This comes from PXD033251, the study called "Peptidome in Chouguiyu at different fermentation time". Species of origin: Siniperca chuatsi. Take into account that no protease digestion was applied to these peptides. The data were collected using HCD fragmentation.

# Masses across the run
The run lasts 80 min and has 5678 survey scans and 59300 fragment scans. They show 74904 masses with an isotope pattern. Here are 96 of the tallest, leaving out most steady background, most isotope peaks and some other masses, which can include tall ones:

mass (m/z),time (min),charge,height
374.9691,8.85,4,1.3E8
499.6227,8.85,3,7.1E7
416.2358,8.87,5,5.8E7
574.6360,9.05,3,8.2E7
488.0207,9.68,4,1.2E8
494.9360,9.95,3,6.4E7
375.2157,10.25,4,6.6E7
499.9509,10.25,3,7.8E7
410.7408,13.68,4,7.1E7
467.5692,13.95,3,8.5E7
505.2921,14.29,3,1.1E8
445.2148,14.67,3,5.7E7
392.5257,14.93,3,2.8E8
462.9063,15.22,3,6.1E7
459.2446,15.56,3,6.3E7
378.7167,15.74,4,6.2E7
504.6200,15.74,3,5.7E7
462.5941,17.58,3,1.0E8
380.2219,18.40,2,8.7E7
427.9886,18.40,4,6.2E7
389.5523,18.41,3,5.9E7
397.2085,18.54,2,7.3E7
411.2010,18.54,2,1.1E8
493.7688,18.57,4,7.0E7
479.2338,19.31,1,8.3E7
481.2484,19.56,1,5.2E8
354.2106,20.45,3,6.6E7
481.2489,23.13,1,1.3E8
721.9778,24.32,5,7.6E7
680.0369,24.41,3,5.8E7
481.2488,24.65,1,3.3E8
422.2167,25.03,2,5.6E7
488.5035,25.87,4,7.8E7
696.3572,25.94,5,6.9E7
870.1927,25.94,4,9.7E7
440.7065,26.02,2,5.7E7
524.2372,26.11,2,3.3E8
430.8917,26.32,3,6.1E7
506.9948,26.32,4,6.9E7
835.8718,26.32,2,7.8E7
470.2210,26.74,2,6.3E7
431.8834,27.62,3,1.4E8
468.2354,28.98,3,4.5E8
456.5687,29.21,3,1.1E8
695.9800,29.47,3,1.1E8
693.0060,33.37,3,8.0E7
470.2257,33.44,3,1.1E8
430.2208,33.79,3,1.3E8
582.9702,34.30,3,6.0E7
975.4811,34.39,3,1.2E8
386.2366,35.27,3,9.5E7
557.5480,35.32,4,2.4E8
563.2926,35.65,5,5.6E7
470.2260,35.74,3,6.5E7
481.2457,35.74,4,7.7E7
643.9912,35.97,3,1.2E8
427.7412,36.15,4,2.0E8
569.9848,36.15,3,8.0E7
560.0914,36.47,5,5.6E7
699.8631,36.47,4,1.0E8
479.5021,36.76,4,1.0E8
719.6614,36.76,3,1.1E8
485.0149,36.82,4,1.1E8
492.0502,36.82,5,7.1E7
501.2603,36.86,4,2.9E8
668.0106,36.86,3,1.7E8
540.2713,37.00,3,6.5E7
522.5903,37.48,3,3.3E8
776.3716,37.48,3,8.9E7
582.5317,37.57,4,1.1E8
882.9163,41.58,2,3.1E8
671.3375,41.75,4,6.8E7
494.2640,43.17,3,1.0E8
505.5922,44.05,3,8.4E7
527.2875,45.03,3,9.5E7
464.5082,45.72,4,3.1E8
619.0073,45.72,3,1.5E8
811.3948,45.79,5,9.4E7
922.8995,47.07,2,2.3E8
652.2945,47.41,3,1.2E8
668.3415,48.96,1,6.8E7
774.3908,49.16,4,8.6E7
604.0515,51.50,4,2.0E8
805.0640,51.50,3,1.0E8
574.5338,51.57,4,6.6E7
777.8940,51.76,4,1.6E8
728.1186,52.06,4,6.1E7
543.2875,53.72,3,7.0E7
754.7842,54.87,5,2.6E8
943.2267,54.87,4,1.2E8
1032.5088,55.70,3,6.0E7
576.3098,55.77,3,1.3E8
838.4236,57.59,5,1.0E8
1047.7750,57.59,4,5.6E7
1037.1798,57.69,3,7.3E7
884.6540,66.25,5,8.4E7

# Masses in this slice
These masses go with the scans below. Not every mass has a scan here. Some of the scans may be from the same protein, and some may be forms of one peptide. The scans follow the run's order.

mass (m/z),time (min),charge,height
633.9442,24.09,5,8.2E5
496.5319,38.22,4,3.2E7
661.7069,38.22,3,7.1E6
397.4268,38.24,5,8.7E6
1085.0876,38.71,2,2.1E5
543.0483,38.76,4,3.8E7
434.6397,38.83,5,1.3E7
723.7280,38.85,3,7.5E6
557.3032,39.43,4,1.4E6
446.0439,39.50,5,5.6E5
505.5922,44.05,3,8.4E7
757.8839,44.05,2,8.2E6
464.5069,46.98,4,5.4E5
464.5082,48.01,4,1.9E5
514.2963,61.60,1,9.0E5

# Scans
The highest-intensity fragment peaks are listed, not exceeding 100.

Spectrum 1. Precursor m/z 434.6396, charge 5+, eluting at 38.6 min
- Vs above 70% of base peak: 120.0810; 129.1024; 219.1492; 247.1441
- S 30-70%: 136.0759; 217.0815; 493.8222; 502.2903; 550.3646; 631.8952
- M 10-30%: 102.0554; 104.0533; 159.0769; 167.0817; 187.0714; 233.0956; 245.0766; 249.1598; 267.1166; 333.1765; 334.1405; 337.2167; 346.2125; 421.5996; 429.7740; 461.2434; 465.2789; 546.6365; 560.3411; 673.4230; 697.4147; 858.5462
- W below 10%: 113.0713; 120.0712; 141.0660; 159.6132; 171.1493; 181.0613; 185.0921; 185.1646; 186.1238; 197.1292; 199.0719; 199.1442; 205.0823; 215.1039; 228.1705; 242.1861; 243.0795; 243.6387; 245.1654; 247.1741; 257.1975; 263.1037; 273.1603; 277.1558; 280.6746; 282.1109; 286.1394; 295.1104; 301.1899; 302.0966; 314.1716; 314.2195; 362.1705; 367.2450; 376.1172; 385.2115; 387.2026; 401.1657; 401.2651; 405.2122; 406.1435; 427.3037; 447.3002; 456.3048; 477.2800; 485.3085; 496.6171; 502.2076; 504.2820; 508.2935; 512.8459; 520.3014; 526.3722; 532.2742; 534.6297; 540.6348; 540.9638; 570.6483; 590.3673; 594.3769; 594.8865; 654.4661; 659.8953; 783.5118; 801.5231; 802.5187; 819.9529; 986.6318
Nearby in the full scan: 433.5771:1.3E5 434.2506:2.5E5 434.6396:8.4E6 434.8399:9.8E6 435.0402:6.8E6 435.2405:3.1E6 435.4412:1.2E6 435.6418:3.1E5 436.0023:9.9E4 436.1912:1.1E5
First choice: FVVDADEMYLKGKLVKKEG
ID confidence: 0.99
Fragment ions:
102.0554	immonium E
104.0533	immonium M
120.0810	immonium F
136.0759	immonium Y
171.1493	internal-VV-CO
186.1238	internal-KG
187.0714	y2-H2O
199.1442	internal-VV
205.0823	y2
215.1039	internal-VD
217.0815	internal-DE-CO
219.1492	a2
228.1705	internal-VK
242.1861	internal-LK
245.0766	internal-DE
247.1441	b2
249.1598	internal-YL-CO
257.1975	internal-KK
267.1166	internal-MY-CO
277.1558	internal-YL
280.6746	y5^2+
286.1394	internal-VDA
295.1104	internal-MY
302.0966	internal-DAD
314.1716	internal-VVD
314.2195	internal-KGK
333.1765	y3
337.2167	y6^2+
346.2125	b3
367.2450	y10^3+
376.1172	internal-DEM
385.2115	internal-VVDA
401.1657	internal-VDAD
401.2651	y7^2+
421.5996	y11^3+
427.3037	internal-LKGK
429.7740	y8^2+
461.2434	b4
465.2789	y12^3+
485.3085	y9-NH3^2+
493.8222	y9^2+
504.2820	a5
508.2935	y13^3+
532.2742	b5
546.6365	y14^3+
550.3646	y10^2+
560.3411	y5
631.8952	y11^2+
673.4230	y6
697.4147	y12^2+
783.5118	y7-H2O
801.5231	y7
858.5462	y8
986.6318	y9

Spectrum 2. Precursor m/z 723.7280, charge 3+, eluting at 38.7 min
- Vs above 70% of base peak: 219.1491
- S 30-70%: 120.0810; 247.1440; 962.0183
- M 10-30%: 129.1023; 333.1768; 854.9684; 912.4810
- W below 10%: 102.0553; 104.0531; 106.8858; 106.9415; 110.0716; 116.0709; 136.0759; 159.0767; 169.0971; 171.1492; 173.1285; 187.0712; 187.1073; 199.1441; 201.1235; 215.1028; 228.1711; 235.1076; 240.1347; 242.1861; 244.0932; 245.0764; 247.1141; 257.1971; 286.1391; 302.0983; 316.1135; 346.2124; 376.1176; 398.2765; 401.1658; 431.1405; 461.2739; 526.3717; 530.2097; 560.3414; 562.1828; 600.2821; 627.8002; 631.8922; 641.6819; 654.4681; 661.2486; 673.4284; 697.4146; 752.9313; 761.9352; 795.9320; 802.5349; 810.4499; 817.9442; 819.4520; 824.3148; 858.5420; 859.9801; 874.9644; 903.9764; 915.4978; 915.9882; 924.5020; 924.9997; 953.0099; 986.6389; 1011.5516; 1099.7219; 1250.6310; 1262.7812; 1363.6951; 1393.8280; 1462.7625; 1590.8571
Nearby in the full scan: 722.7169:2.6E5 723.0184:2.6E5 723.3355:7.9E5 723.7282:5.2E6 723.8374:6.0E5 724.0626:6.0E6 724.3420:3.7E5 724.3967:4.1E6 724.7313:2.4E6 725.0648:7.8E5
The same neutral mass as scan 1, in a different charge state and at about the same time. Shared peaks include scan 1's b3, y3, y5, y6, y8, y9, y11^2+ and y12^2+.
First choice: FVVDADEMYLKGKLVKKEG
ID confidence: 0.99
Fragment ions:
102.0553	immonium E
104.0531	immonium M
120.0810	immonium F
136.0759	immonium Y
171.1492	internal-VV-CO
187.0712	y2-H2O
187.1073	internal-VD-CO
199.1441	internal-VV
215.1028	internal-VD
219.1491	a2
228.1711	internal-VK
242.1861	internal-LK
245.0764	internal-DE
247.1440	b2
257.1971	internal-KK
286.1391	internal-VDA
302.0983	internal-DAD
316.1135	internal-ADE
333.1768	y3
346.2124	b3
376.1176	internal-DEM
398.2765	internal-GKLV
401.1658	internal-VDAD
431.1405	internal-DADE
461.2739	y4
560.3414	y5
631.8922	y11^2+
641.6819	y17^3+
673.4284	y6
697.4146	y12^2+
752.9313	y13-H2O^2+
761.9352	y13^2+
810.4499	y14-H2O^2+
819.4520	y14^2+
858.5420	y8
903.9764	y16-NH3^2+
912.4810	y16^2+
953.0099	y17-H2O^2+
962.0183	y17^2+
986.6389	y9
1011.5516	y18^2+
1099.7219	y10
1262.7812	y11
1393.8280	y12

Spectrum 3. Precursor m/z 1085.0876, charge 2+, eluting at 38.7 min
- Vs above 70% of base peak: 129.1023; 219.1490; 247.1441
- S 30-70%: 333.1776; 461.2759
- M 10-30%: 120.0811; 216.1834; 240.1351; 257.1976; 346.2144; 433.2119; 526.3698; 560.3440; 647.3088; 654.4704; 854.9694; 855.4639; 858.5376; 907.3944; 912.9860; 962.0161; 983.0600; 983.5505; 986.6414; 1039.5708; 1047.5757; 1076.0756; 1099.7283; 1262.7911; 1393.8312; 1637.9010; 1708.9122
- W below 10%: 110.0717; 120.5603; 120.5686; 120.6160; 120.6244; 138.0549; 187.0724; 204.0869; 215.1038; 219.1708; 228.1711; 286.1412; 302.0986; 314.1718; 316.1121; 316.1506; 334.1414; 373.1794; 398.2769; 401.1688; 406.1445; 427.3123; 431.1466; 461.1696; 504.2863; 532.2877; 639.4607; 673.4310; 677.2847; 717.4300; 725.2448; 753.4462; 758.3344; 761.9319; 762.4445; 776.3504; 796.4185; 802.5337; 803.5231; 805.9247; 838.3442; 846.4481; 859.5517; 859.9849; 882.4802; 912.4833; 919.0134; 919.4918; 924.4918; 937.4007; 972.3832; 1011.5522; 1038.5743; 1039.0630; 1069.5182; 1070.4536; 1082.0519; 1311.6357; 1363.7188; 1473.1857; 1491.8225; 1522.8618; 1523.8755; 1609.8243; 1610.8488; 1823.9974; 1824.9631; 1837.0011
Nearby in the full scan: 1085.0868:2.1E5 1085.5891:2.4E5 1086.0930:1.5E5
Same neutral mass as scan 1, in a different charge state and at about the same time. The peaks in common include scan 1's b2, b3, b5, y3, y5, y6, y8 and y9.
First choice: FVVDADEMYLKGKLVKKEG
ID confidence: 0.99
Fragment ions:
120.0811	immonium F
187.0724	y2-H2O
215.1038	internal-VD
219.1490	a2
228.1711	internal-VK
247.1441	b2
257.1976	internal-KK
286.1412	internal-VDA
302.0986	internal-DAD
314.1718	internal-VVD
316.1506	y3-NH3
333.1776	y3
346.2144	b3
398.2769	internal-GKLV
401.1688	internal-VDAD
431.1466	internal-DADE
461.2759	y4
504.2863	a5
532.2877	b5
560.3440	y5
647.3088	b6
673.4310	y6
758.3344	b7-H2O
761.9319	y13^2+
776.3504	b7
796.4185	b14-H2O^2+
846.4481	b15-NH3^2+
854.9694	b15^2+
855.4639	b15^2+ M+1
858.5376	y8
907.3944	b8
912.4833	y16^2+
912.9860	y16^2+ M+1
919.0134	b16^2+
962.0161	y17^2+
983.0600	b17^2+
986.6414	y9
1011.5522	y18^2+
1038.5743	b18-H2O^2+
1039.0630	b18-NH3^2+
1039.5708	b18-NH3^2+ M+1
1047.5757	b18^2+
1070.4536	b9
1076.0756	precursor-H2O^2+
1099.7283	y10
1262.7911	y11
1311.6357	b11
1393.8312	y12
1522.8618	y13
1523.8755	y13 M+1
1609.8243	b14
1637.9010	y14
1708.9122	b15
1823.9974	y16
1837.0011	b16

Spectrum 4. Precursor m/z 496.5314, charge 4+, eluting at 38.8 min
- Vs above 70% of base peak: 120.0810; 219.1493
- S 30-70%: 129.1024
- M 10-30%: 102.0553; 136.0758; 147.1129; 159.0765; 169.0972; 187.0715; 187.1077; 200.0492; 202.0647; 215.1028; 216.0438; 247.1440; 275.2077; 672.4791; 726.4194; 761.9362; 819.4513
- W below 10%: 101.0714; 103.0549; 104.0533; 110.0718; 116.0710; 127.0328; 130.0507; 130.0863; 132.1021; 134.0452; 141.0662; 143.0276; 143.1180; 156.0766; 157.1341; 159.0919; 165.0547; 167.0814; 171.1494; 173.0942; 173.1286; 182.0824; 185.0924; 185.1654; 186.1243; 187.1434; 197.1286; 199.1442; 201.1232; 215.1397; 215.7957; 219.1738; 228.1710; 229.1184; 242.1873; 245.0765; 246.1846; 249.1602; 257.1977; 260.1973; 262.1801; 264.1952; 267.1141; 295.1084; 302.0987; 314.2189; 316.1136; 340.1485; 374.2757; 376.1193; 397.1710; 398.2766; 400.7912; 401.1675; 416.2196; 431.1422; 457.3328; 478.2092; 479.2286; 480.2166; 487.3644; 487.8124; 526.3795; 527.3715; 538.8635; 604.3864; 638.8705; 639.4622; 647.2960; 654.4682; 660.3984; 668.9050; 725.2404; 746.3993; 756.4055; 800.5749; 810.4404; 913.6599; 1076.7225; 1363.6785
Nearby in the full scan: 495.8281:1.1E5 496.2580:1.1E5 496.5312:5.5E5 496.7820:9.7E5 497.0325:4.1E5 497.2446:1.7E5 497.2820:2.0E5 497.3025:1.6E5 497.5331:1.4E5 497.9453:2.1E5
Relative to scan 3, this peptide measures about 186.06 Da lighter. Shared peaks include that scan's b2 and b6. Moved by the same mass: that scan's y3 to 147.1129 (y1 here), y4 to 275.2077 (y2 here), y5 to 374.2757 (y3 here), y6 to 487.3644 (y4 here), y8 to 672.4791 (y6 here).
First choice: FVVDADEMYLKGKLVKK
ID confidence: 0.99
Fragment ions:
102.0553	immonium E
104.0533	immonium M
120.0810	immonium F
129.1024	y1-H2O
130.0863	y1-NH3
136.0758	immonium Y
147.1129	y1
159.0765	internal-DA-CO
171.1494	internal-VV-CO
186.1243	internal-KG
187.0715	internal-DA
187.1077	internal-VD-CO
199.1442	internal-VV
215.1028	internal-VD
219.1493	a2
228.1710	internal-VK
242.1873	internal-LK
245.0765	internal-DE
247.1440	b2
257.1977	y2-H2O
275.2077	y2
302.0987	internal-DAD
314.2189	internal-KGK
316.1136	internal-ADE
374.2757	y3
376.1193	internal-DEM
398.2766	internal-GKLV
400.7912	y7^2+
401.1675	internal-VDAD
431.1422	internal-DADE
457.3328	y8^2+
487.3644	y4
538.8635	y9^2+
604.3864	y10^2+
647.2960	b6
660.3984	y11-NH3^2+
668.9050	y11^2+
672.4791	y6
726.4194	y12^2+
761.9362	y13^2+
800.5749	y7
810.4404	y14-H2O^2+
819.4513	y14^2+
913.6599	y8
1076.7225	y9

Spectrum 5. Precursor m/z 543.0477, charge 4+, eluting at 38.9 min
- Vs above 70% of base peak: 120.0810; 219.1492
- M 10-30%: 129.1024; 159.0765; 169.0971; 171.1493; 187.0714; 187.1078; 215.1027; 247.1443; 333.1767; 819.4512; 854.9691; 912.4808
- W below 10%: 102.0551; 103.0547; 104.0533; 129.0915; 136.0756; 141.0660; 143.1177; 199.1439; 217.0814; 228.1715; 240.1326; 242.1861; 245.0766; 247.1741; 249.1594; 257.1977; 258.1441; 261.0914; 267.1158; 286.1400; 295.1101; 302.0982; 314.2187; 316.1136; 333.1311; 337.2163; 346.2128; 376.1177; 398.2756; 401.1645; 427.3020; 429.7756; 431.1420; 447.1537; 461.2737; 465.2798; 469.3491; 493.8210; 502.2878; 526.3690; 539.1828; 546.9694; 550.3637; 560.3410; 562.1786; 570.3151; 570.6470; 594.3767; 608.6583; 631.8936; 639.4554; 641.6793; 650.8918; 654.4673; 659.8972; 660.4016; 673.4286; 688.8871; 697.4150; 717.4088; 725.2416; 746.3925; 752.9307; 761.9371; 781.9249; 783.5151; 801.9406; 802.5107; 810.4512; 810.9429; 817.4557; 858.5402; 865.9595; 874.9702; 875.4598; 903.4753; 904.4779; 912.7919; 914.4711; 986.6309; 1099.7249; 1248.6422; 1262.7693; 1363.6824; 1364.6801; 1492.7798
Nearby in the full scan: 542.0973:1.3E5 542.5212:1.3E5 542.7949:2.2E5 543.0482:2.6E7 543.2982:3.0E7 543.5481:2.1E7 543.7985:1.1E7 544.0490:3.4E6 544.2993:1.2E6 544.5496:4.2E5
The same neutral mass as scan 1, in a different charge state and at about the same time. Shared peaks include that scan's y8, y8^2+, y9, y9^2+, y10^2+, y11^2+, y12^2+ and y12^3+.
First choice: FVVDADEMYLKGKLVKKEG
ID confidence: 0.99
Fragment ions:
102.0551	immonium E
104.0533	immonium M
120.0810	immonium F
136.0756	immonium Y
171.1493	internal-VV-CO
187.0714	y2-H2O
187.1078	internal-VD-CO
199.1439	internal-VV
215.1027	internal-VD
217.0814	internal-DE-CO
219.1492	a2
228.1715	internal-VK
240.1326	internal-KE-H2O
242.1861	internal-LK
245.0766	internal-DE
247.1443	b2
257.1977	internal-KK
258.1441	internal-KE
261.0914	internal-EM
267.1158	internal-MY-CO
286.1400	internal-VDA
295.1101	internal-MY
302.0982	internal-DAD
314.2187	internal-KGK
316.1136	internal-ADE
333.1767	y3
337.2163	y6^2+
346.2128	b3
376.1177	internal-DEM
398.2756	internal-GKLV
401.1645	internal-VDAD
427.3020	internal-LKGK
429.7756	y8^2+
431.1420	internal-DADE
447.1537	internal-ADEM
461.2737	y4
465.2798	y12^3+
469.3491	internal-KLVK
493.8210	y9^2+
539.1828	internal-DEMY
550.3637	y10^2+
560.3410	y5
608.6583	y16^3+
631.8936	y11^2+
641.6793	y17^3+
673.4286	y6
697.4150	y12^2+
752.9307	y13-H2O^2+
761.9371	y13^2+
783.5151	y7-H2O
810.4512	y14-H2O^2+
810.9429	y14-NH3^2+
819.4512	y14^2+
858.5402	y8
903.4753	y16-H2O^2+
912.4808	y16^2+
986.6309	y9
1099.7249	y10

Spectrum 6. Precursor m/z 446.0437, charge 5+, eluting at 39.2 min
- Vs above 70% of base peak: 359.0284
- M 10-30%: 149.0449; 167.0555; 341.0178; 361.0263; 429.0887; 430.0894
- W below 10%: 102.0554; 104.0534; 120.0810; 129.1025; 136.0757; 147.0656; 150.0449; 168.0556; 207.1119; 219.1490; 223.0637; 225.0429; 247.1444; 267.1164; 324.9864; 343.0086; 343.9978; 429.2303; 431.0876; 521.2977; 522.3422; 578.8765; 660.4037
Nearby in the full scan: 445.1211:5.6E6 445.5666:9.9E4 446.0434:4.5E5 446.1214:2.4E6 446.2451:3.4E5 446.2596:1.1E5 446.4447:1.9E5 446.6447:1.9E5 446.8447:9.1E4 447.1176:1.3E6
Relative to scan 5, this peptide measures about 57.02 Da heavier. Shared peaks include scan 5's b2. Moved by the same mass, divided by the ion's charge: scan 5's y9^2+ to 522.3422 (y10^2+ here), y10^2+ to 578.8765 (y11^2+ here), y11^2+ to 660.4037 (y12^2+ here).
First choice: FVVDADEMYLKGKLVKKEGG
ID confidence: 0.60
Alternative assignments: something else, 0.40
Fragment ions:
102.0554	immonium E
104.0534	immonium M
120.0810	immonium F
136.0757	immonium Y
219.1490	a2
247.1444	b2
522.3422	y10^2+
578.8765	y11^2+
660.4037	y12^2+

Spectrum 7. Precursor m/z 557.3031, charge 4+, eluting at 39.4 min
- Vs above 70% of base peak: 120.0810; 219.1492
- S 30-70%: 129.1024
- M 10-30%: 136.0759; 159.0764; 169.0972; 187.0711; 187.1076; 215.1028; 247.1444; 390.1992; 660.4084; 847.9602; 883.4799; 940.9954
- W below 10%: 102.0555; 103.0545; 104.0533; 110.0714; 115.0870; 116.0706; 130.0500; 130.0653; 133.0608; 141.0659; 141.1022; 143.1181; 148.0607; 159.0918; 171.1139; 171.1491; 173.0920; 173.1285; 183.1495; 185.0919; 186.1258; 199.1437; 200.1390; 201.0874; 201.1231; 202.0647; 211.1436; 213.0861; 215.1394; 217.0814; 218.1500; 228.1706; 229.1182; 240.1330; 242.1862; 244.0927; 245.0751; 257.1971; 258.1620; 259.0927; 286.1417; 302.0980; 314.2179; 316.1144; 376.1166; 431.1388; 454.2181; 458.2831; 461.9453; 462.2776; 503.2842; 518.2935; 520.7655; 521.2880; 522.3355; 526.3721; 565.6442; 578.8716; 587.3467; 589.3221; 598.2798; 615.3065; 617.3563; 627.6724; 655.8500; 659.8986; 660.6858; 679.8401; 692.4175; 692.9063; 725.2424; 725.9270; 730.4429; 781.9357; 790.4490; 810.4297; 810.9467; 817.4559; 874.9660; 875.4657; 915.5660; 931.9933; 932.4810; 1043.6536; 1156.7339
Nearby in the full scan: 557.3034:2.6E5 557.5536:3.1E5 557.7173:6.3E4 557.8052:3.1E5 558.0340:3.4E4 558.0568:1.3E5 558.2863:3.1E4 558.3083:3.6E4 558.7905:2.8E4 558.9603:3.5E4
Compared with scan 2, the neutral mass is about 57.02 Da heavier. Shared peaks include scan 2's b2. Moved by the same mass: scan 2's y3 to 390.1992 (y4 here), y4 to 518.2935 (y5 here), y5 to 617.3563 (y6 here), y6 to 730.4429 (y7 here), y8 to 915.5660 (y9 here).
First choice: FVVDADEMYLKGKLVKKEGG
ID confidence: 0.99
Fragment ions:
102.0555	immonium E
104.0533	immonium M
120.0810	immonium F
133.0608	y2
136.0759	immonium Y
159.0764	internal-DA-CO
171.1491	internal-VV-CO
186.1258	internal-KG
187.0711	internal-DA
187.1076	internal-VD-CO
199.1437	internal-VV
215.1028	internal-VD
217.0814	internal-DE-CO
219.1492	a2
228.1706	internal-VK
242.1862	internal-LK
244.0927	y3-H2O
245.0751	internal-DE
247.1444	b2
257.1971	internal-KK
286.1417	internal-VDA
302.0980	internal-DAD
314.2179	internal-KGK
316.1144	internal-ADE
376.1166	internal-DEM
390.1992	y4
431.1388	internal-DADE
458.2831	y9^2+
518.2935	y5
522.3355	y10^2+
565.6442	y15^3+
578.8716	y11^2+
589.3221	y16^3+
617.3563	y6
627.6724	y17^3+
660.4084	y12^2+
660.6858	y18^3+
725.9270	y13^2+
730.4429	y7
781.9357	y14-NH3^2+
790.4490	y14^2+
847.9602	y15^2+
874.9660	y16-NH3^2+
875.4657	y16-NH3^2+ M+1
883.4799	y16^2+
915.5660	y9
931.9933	y17-H2O^2+
932.4810	y17-NH3^2+
940.9954	y17^2+
1043.6536	y10
1156.7339	y11

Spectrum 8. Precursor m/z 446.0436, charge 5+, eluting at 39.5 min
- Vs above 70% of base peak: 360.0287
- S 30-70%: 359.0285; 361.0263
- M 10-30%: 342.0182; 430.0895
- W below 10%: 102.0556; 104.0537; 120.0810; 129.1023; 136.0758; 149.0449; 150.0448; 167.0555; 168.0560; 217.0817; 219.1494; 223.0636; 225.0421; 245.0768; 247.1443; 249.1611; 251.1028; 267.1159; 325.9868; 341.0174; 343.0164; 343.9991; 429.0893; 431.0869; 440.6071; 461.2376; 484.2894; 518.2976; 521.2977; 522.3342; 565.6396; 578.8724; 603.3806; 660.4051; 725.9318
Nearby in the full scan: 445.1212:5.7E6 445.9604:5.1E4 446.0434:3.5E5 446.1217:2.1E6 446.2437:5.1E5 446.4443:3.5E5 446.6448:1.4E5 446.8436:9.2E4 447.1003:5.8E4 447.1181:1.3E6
Same neutral mass as scan 7, at another charge and at about the same time. Recurring here: scan 7's b2, y5, y10^2+, y11^2+, y12^2+, y13^2+ and y15^3+.
First choice: FVVDADEMYLKGKLVKKEGG
ID confidence: 0.90
Fragment ions:
102.0556	immonium E
104.0537	immonium M
120.0810	immonium F
136.0758	immonium Y
219.1494	a2
247.1443	b2
440.6071	y12^3+
461.2376	b4
484.2894	y13^3+
518.2976	y5
522.3342	y10^2+
565.6396	y15^3+
578.8724	y11^2+
660.4051	y12^2+
725.9318	y13^2+

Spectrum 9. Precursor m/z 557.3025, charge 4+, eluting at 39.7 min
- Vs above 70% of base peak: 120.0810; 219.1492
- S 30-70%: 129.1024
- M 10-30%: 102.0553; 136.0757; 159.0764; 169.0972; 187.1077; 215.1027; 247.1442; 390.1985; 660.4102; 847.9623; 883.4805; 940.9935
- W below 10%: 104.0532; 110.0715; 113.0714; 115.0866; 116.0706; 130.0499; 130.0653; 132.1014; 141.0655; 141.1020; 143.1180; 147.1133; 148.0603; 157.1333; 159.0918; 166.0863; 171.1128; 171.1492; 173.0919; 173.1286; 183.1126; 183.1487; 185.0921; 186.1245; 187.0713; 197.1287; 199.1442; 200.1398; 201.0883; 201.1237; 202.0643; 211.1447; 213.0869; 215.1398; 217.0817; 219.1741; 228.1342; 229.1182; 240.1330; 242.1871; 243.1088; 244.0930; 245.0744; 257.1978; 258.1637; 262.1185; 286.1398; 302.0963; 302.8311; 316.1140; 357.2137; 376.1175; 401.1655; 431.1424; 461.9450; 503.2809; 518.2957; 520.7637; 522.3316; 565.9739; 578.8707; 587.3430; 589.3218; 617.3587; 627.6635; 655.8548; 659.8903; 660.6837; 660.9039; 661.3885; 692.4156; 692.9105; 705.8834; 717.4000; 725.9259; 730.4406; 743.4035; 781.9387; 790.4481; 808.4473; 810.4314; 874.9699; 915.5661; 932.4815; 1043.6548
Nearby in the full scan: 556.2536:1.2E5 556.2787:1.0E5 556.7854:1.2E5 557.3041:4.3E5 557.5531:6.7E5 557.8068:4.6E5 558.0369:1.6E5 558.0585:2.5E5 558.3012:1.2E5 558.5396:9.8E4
Same neutral mass as scan 8, in a different charge state and at about the same time. Recurring here: that scan's b2, y5, y10^2+, y11^2+, y12^2+ and y13^2+.
First choice: FVVDADEMYLKGKLVKKEGG
ID confidence: 0.99
Fragment ions:
102.0553	immonium E
104.0532	immonium M
120.0810	immonium F
136.0757	immonium Y
159.0764	internal-DA-CO
171.1492	internal-VV-CO
186.1245	internal-KG
187.0713	internal-DA
187.1077	internal-VD-CO
199.1442	internal-VV
215.1027	internal-VD
217.0817	internal-DE-CO
219.1492	a2
242.1871	internal-LK
244.0930	y3-H2O
245.0744	internal-DE
247.1442	b2
257.1978	internal-KK
286.1398	internal-VDA
302.0963	internal-DAD
316.1140	internal-ADE
357.2137	y7-NH3^2+
376.1175	internal-DEM
390.1985	y4
401.1655	internal-VDAD
431.1424	internal-DADE
518.2957	y5
522.3316	y10^2+
578.8707	y11^2+
589.3218	y16^3+
617.3587	y6
627.6635	y17^3+
660.4102	y12^2+
660.6837	y18^3+
725.9259	y13^2+
730.4406	y7
781.9387	y14-NH3^2+
790.4481	y14^2+
847.9623	y15^2+
874.9699	y16-NH3^2+
883.4805	y16^2+
915.5661	y9
932.4815	y17-NH3^2+
940.9935	y17^2+
1043.6548	y10

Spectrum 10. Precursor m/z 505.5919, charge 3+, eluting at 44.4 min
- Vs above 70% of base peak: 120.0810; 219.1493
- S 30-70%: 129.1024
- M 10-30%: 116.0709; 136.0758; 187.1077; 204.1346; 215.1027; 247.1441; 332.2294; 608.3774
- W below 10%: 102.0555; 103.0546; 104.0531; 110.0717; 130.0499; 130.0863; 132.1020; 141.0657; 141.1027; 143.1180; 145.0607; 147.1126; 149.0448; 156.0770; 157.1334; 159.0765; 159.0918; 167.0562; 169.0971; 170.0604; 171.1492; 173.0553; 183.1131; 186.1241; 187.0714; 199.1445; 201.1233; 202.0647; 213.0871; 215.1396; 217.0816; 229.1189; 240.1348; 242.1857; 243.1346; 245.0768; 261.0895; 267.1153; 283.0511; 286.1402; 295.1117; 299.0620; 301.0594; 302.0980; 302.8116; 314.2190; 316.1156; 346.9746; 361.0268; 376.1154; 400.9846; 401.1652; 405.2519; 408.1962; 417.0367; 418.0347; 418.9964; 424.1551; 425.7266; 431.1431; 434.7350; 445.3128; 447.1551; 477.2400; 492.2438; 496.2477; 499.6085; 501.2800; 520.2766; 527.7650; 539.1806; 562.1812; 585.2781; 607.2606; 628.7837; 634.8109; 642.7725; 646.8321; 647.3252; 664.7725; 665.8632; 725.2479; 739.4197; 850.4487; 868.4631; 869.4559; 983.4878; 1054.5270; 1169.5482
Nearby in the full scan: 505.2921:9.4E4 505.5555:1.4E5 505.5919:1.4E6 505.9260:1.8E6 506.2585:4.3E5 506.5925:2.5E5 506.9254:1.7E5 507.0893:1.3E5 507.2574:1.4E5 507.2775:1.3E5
Against scan 4, this peptide measures about 468.34 Da lighter. The peaks in common include scan 4's b2 and y1. Shifted by that mass, divided by the ion's charge: that scan's y6 to 204.1346 (y2 here), y7 to 332.2294 (y3 here), y8 to 445.3128 (y4 here), y9 to 608.3774 (y5 here), y11^2+ to 434.7350 (y7^2+ here).
First choice: FVVDADEMYLKGK
ID confidence: 0.99
Fragment ions:
102.0555	immonium E
104.0531	immonium M
120.0810	immonium F
129.1024	y1-H2O
130.0863	y1-NH3
136.0758	immonium Y
147.1126	y1
159.0765	internal-DA-CO
171.1492	internal-VV-CO
186.1241	y2-H2O
187.0714	internal-DA
187.1077	y2-NH3
199.1445	internal-VV
204.1346	y2
215.1027	internal-VD
217.0816	internal-DE-CO
219.1493	a2
242.1857	internal-LK
245.0768	internal-DE
247.1441	b2
261.0895	internal-EM
267.1153	internal-MY-CO
286.1402	internal-VDA
295.1117	internal-MY
302.0980	internal-DAD
314.2190	y3-H2O
316.1156	internal-ADE
332.2294	y3
376.1154	internal-DEM
401.1652	internal-VDAD
405.2519	internal-YLK
408.1962	internal-MYL
424.1551	internal-EMY
425.7266	y7-H2O^2+
431.1431	internal-DADE
434.7350	y7^2+
445.3128	y4
447.1551	internal-ADEM
492.2438	y8^2+
527.7650	y9^2+
539.1806	internal-DEMY
585.2781	y10^2+
608.3774	y5
634.8109	y11^2+
739.4197	y6
850.4487	y7-H2O
868.4631	y7
983.4878	y8
1054.5270	y9
1169.5482	y10

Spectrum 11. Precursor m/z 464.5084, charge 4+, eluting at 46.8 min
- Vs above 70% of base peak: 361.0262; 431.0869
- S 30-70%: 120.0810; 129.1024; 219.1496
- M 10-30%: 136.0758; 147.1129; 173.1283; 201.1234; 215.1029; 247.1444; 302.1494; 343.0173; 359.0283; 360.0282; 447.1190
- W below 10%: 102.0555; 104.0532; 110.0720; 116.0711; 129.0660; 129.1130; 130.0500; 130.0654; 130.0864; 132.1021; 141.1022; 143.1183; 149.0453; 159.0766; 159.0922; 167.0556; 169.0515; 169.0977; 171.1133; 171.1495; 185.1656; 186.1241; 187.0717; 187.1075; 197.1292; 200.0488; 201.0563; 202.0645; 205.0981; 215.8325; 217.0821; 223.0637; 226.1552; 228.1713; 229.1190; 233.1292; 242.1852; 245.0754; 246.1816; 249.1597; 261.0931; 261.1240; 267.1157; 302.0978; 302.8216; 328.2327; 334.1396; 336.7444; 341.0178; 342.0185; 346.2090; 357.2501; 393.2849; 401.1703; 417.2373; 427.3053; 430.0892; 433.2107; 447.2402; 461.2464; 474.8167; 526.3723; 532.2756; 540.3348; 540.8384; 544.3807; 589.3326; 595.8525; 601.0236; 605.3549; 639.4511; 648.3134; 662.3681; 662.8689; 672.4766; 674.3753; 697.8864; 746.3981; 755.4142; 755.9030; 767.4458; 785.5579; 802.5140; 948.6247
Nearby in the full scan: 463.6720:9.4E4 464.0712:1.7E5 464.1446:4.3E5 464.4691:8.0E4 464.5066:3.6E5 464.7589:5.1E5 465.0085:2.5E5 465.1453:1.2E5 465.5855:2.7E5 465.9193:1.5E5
Relative to scan 4, the neutral mass is about 128.09 Da lighter. Shared peaks include scan 4's b2 and y1. Shifted by that mass, divided by the ion's charge: scan 4's y3 to 246.1816 (y2 here), y6 to 544.3807 (y5 here), y7 to 672.4766 (y6 here), y7^2+ to 336.7444 (y6^2+ here), y8 to 785.5579 (y7 here).
First choice: FVVDADEMYLKGKLVK
ID confidence: 0.99
Fragment ions:
102.0555	immonium E
104.0532	immonium M
120.0810	immonium F
129.1024	y1-H2O
130.0864	y1-NH3
136.0758	immonium Y
147.1129	y1
219.1496	a2
228.1713	y2-H2O
246.1816	y2
247.1444	b2
302.0978	internal-DAD
328.2327	y6-NH3^2+
336.7444	y6^2+
346.2090	b3
393.2849	y7^2+
401.1703	internal-VDAD
427.3053	internal-LKGK
461.2464	b4
474.8167	y8^2+
532.2756	b5
540.3348	y9^2+
544.3807	y5
595.8525	y10-H2O^2+
662.3681	y11^2+
662.8689	y11^2+ M+1
672.4766	y6
697.8864	y12^2+
746.3981	y13-H2O^2+
755.4142	y13^2+
785.5579	y7
948.6247	y8

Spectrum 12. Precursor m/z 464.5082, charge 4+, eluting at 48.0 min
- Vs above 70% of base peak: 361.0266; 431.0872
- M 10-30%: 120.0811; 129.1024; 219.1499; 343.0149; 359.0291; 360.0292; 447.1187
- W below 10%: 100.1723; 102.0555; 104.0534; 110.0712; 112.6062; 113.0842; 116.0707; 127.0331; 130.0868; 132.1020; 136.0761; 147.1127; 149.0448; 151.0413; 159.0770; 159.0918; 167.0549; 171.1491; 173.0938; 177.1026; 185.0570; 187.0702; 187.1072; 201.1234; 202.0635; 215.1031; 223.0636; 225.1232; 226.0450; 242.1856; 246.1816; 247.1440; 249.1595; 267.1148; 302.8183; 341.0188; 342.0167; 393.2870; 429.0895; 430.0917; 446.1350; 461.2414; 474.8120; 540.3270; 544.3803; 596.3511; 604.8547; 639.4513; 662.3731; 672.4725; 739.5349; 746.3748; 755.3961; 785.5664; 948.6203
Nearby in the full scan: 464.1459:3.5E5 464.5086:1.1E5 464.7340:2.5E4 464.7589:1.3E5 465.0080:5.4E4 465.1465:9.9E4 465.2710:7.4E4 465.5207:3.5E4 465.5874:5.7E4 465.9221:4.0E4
The same precursor as scan 11. Shared peaks include that scan's y6, y7, y7^2+, y8, y8^2+, y9^2+, y11^2+ and y13^2+.
First choice: FVVDADEMYLKGKLVK
ID confidence: 0.99
Fragment ions:
102.0555	immonium E
104.0534	immonium M
120.0811	immonium F
129.1024	y1-H2O
130.0868	y1-NH3
136.0761	immonium Y
147.1127	y1
219.1499	a2
246.1816	y2
247.1440	b2
393.2870	y7^2+
461.2414	b4
474.8120	y8^2+
540.3270	y9^2+
544.3803	y5
596.3511	y10-NH3^2+
604.8547	y10^2+
662.3731	y11^2+
672.4725	y6
755.3961	y13^2+
785.5664	y7
948.6203	y8

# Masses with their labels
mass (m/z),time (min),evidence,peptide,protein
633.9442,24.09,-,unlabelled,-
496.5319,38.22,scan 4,FVVDADEMYLKGKLVKK,Fast skeletal muscle myosin heavy chain isoform 3 (G0YU50)
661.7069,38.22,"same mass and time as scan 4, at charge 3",FVVDADEMYLKGKLVKK,Fast skeletal muscle myosin heavy chain isoform 3 (G0YU50)
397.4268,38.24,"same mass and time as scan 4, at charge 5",FVVDADEMYLKGKLVKK,Fast skeletal muscle myosin heavy chain isoform 3 (G0YU50)
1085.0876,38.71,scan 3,FVVDADEMYLKGKLVKKEG,Fast skeletal muscle myosin heavy chain isoform 3 (G0YU50)
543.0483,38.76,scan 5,FVVDADEMYLKGKLVKKEG,Fast skeletal muscle myosin heavy chain isoform 3 (G0YU50)
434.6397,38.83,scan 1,FVVDADEMYLKGKLVKKEG,Fast skeletal muscle myosin heavy chain isoform 3 (G0YU50)
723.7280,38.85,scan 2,FVVDADEMYLKGKLVKKEG,Fast skeletal muscle myosin heavy chain isoform 3 (G0YU50)
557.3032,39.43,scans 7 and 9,FVVDADEMYLKGKLVKKEGG,Fast skeletal muscle myosin heavy chain isoform 3 (G0YU50)
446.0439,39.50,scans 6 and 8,FVVDADEMYLKGKLVKKEGG,Fast skeletal muscle myosin heavy chain isoform 3 (G0YU50)
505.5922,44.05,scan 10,FVVDADEMYLKGK,Fast skeletal muscle myosin heavy chain isoform 3 (G0YU50)
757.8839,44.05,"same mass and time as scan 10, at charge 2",FVVDADEMYLKGK,Fast skeletal muscle myosin heavy chain isoform 3 (G0YU50)
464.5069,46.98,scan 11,FVVDADEMYLKGKLVK,Fast skeletal muscle myosin heavy chain isoform 3 (G0YU50)
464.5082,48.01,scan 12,FVVDADEMYLKGKLVK,Fast skeletal muscle myosin heavy chain isoform 3 (G0YU50)
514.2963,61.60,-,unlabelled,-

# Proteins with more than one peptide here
- Scans 1, 2, 3, 4, 5, 7, 8, 9, 10, 11 and 12: 5 peptides of Fast skeletal muscle myosin heavy chain isoform 3 (G0YU50, Siniperca chuatsi). These scans cover residues 39-58 of its 1937 residues. Scan 6 may belong here too.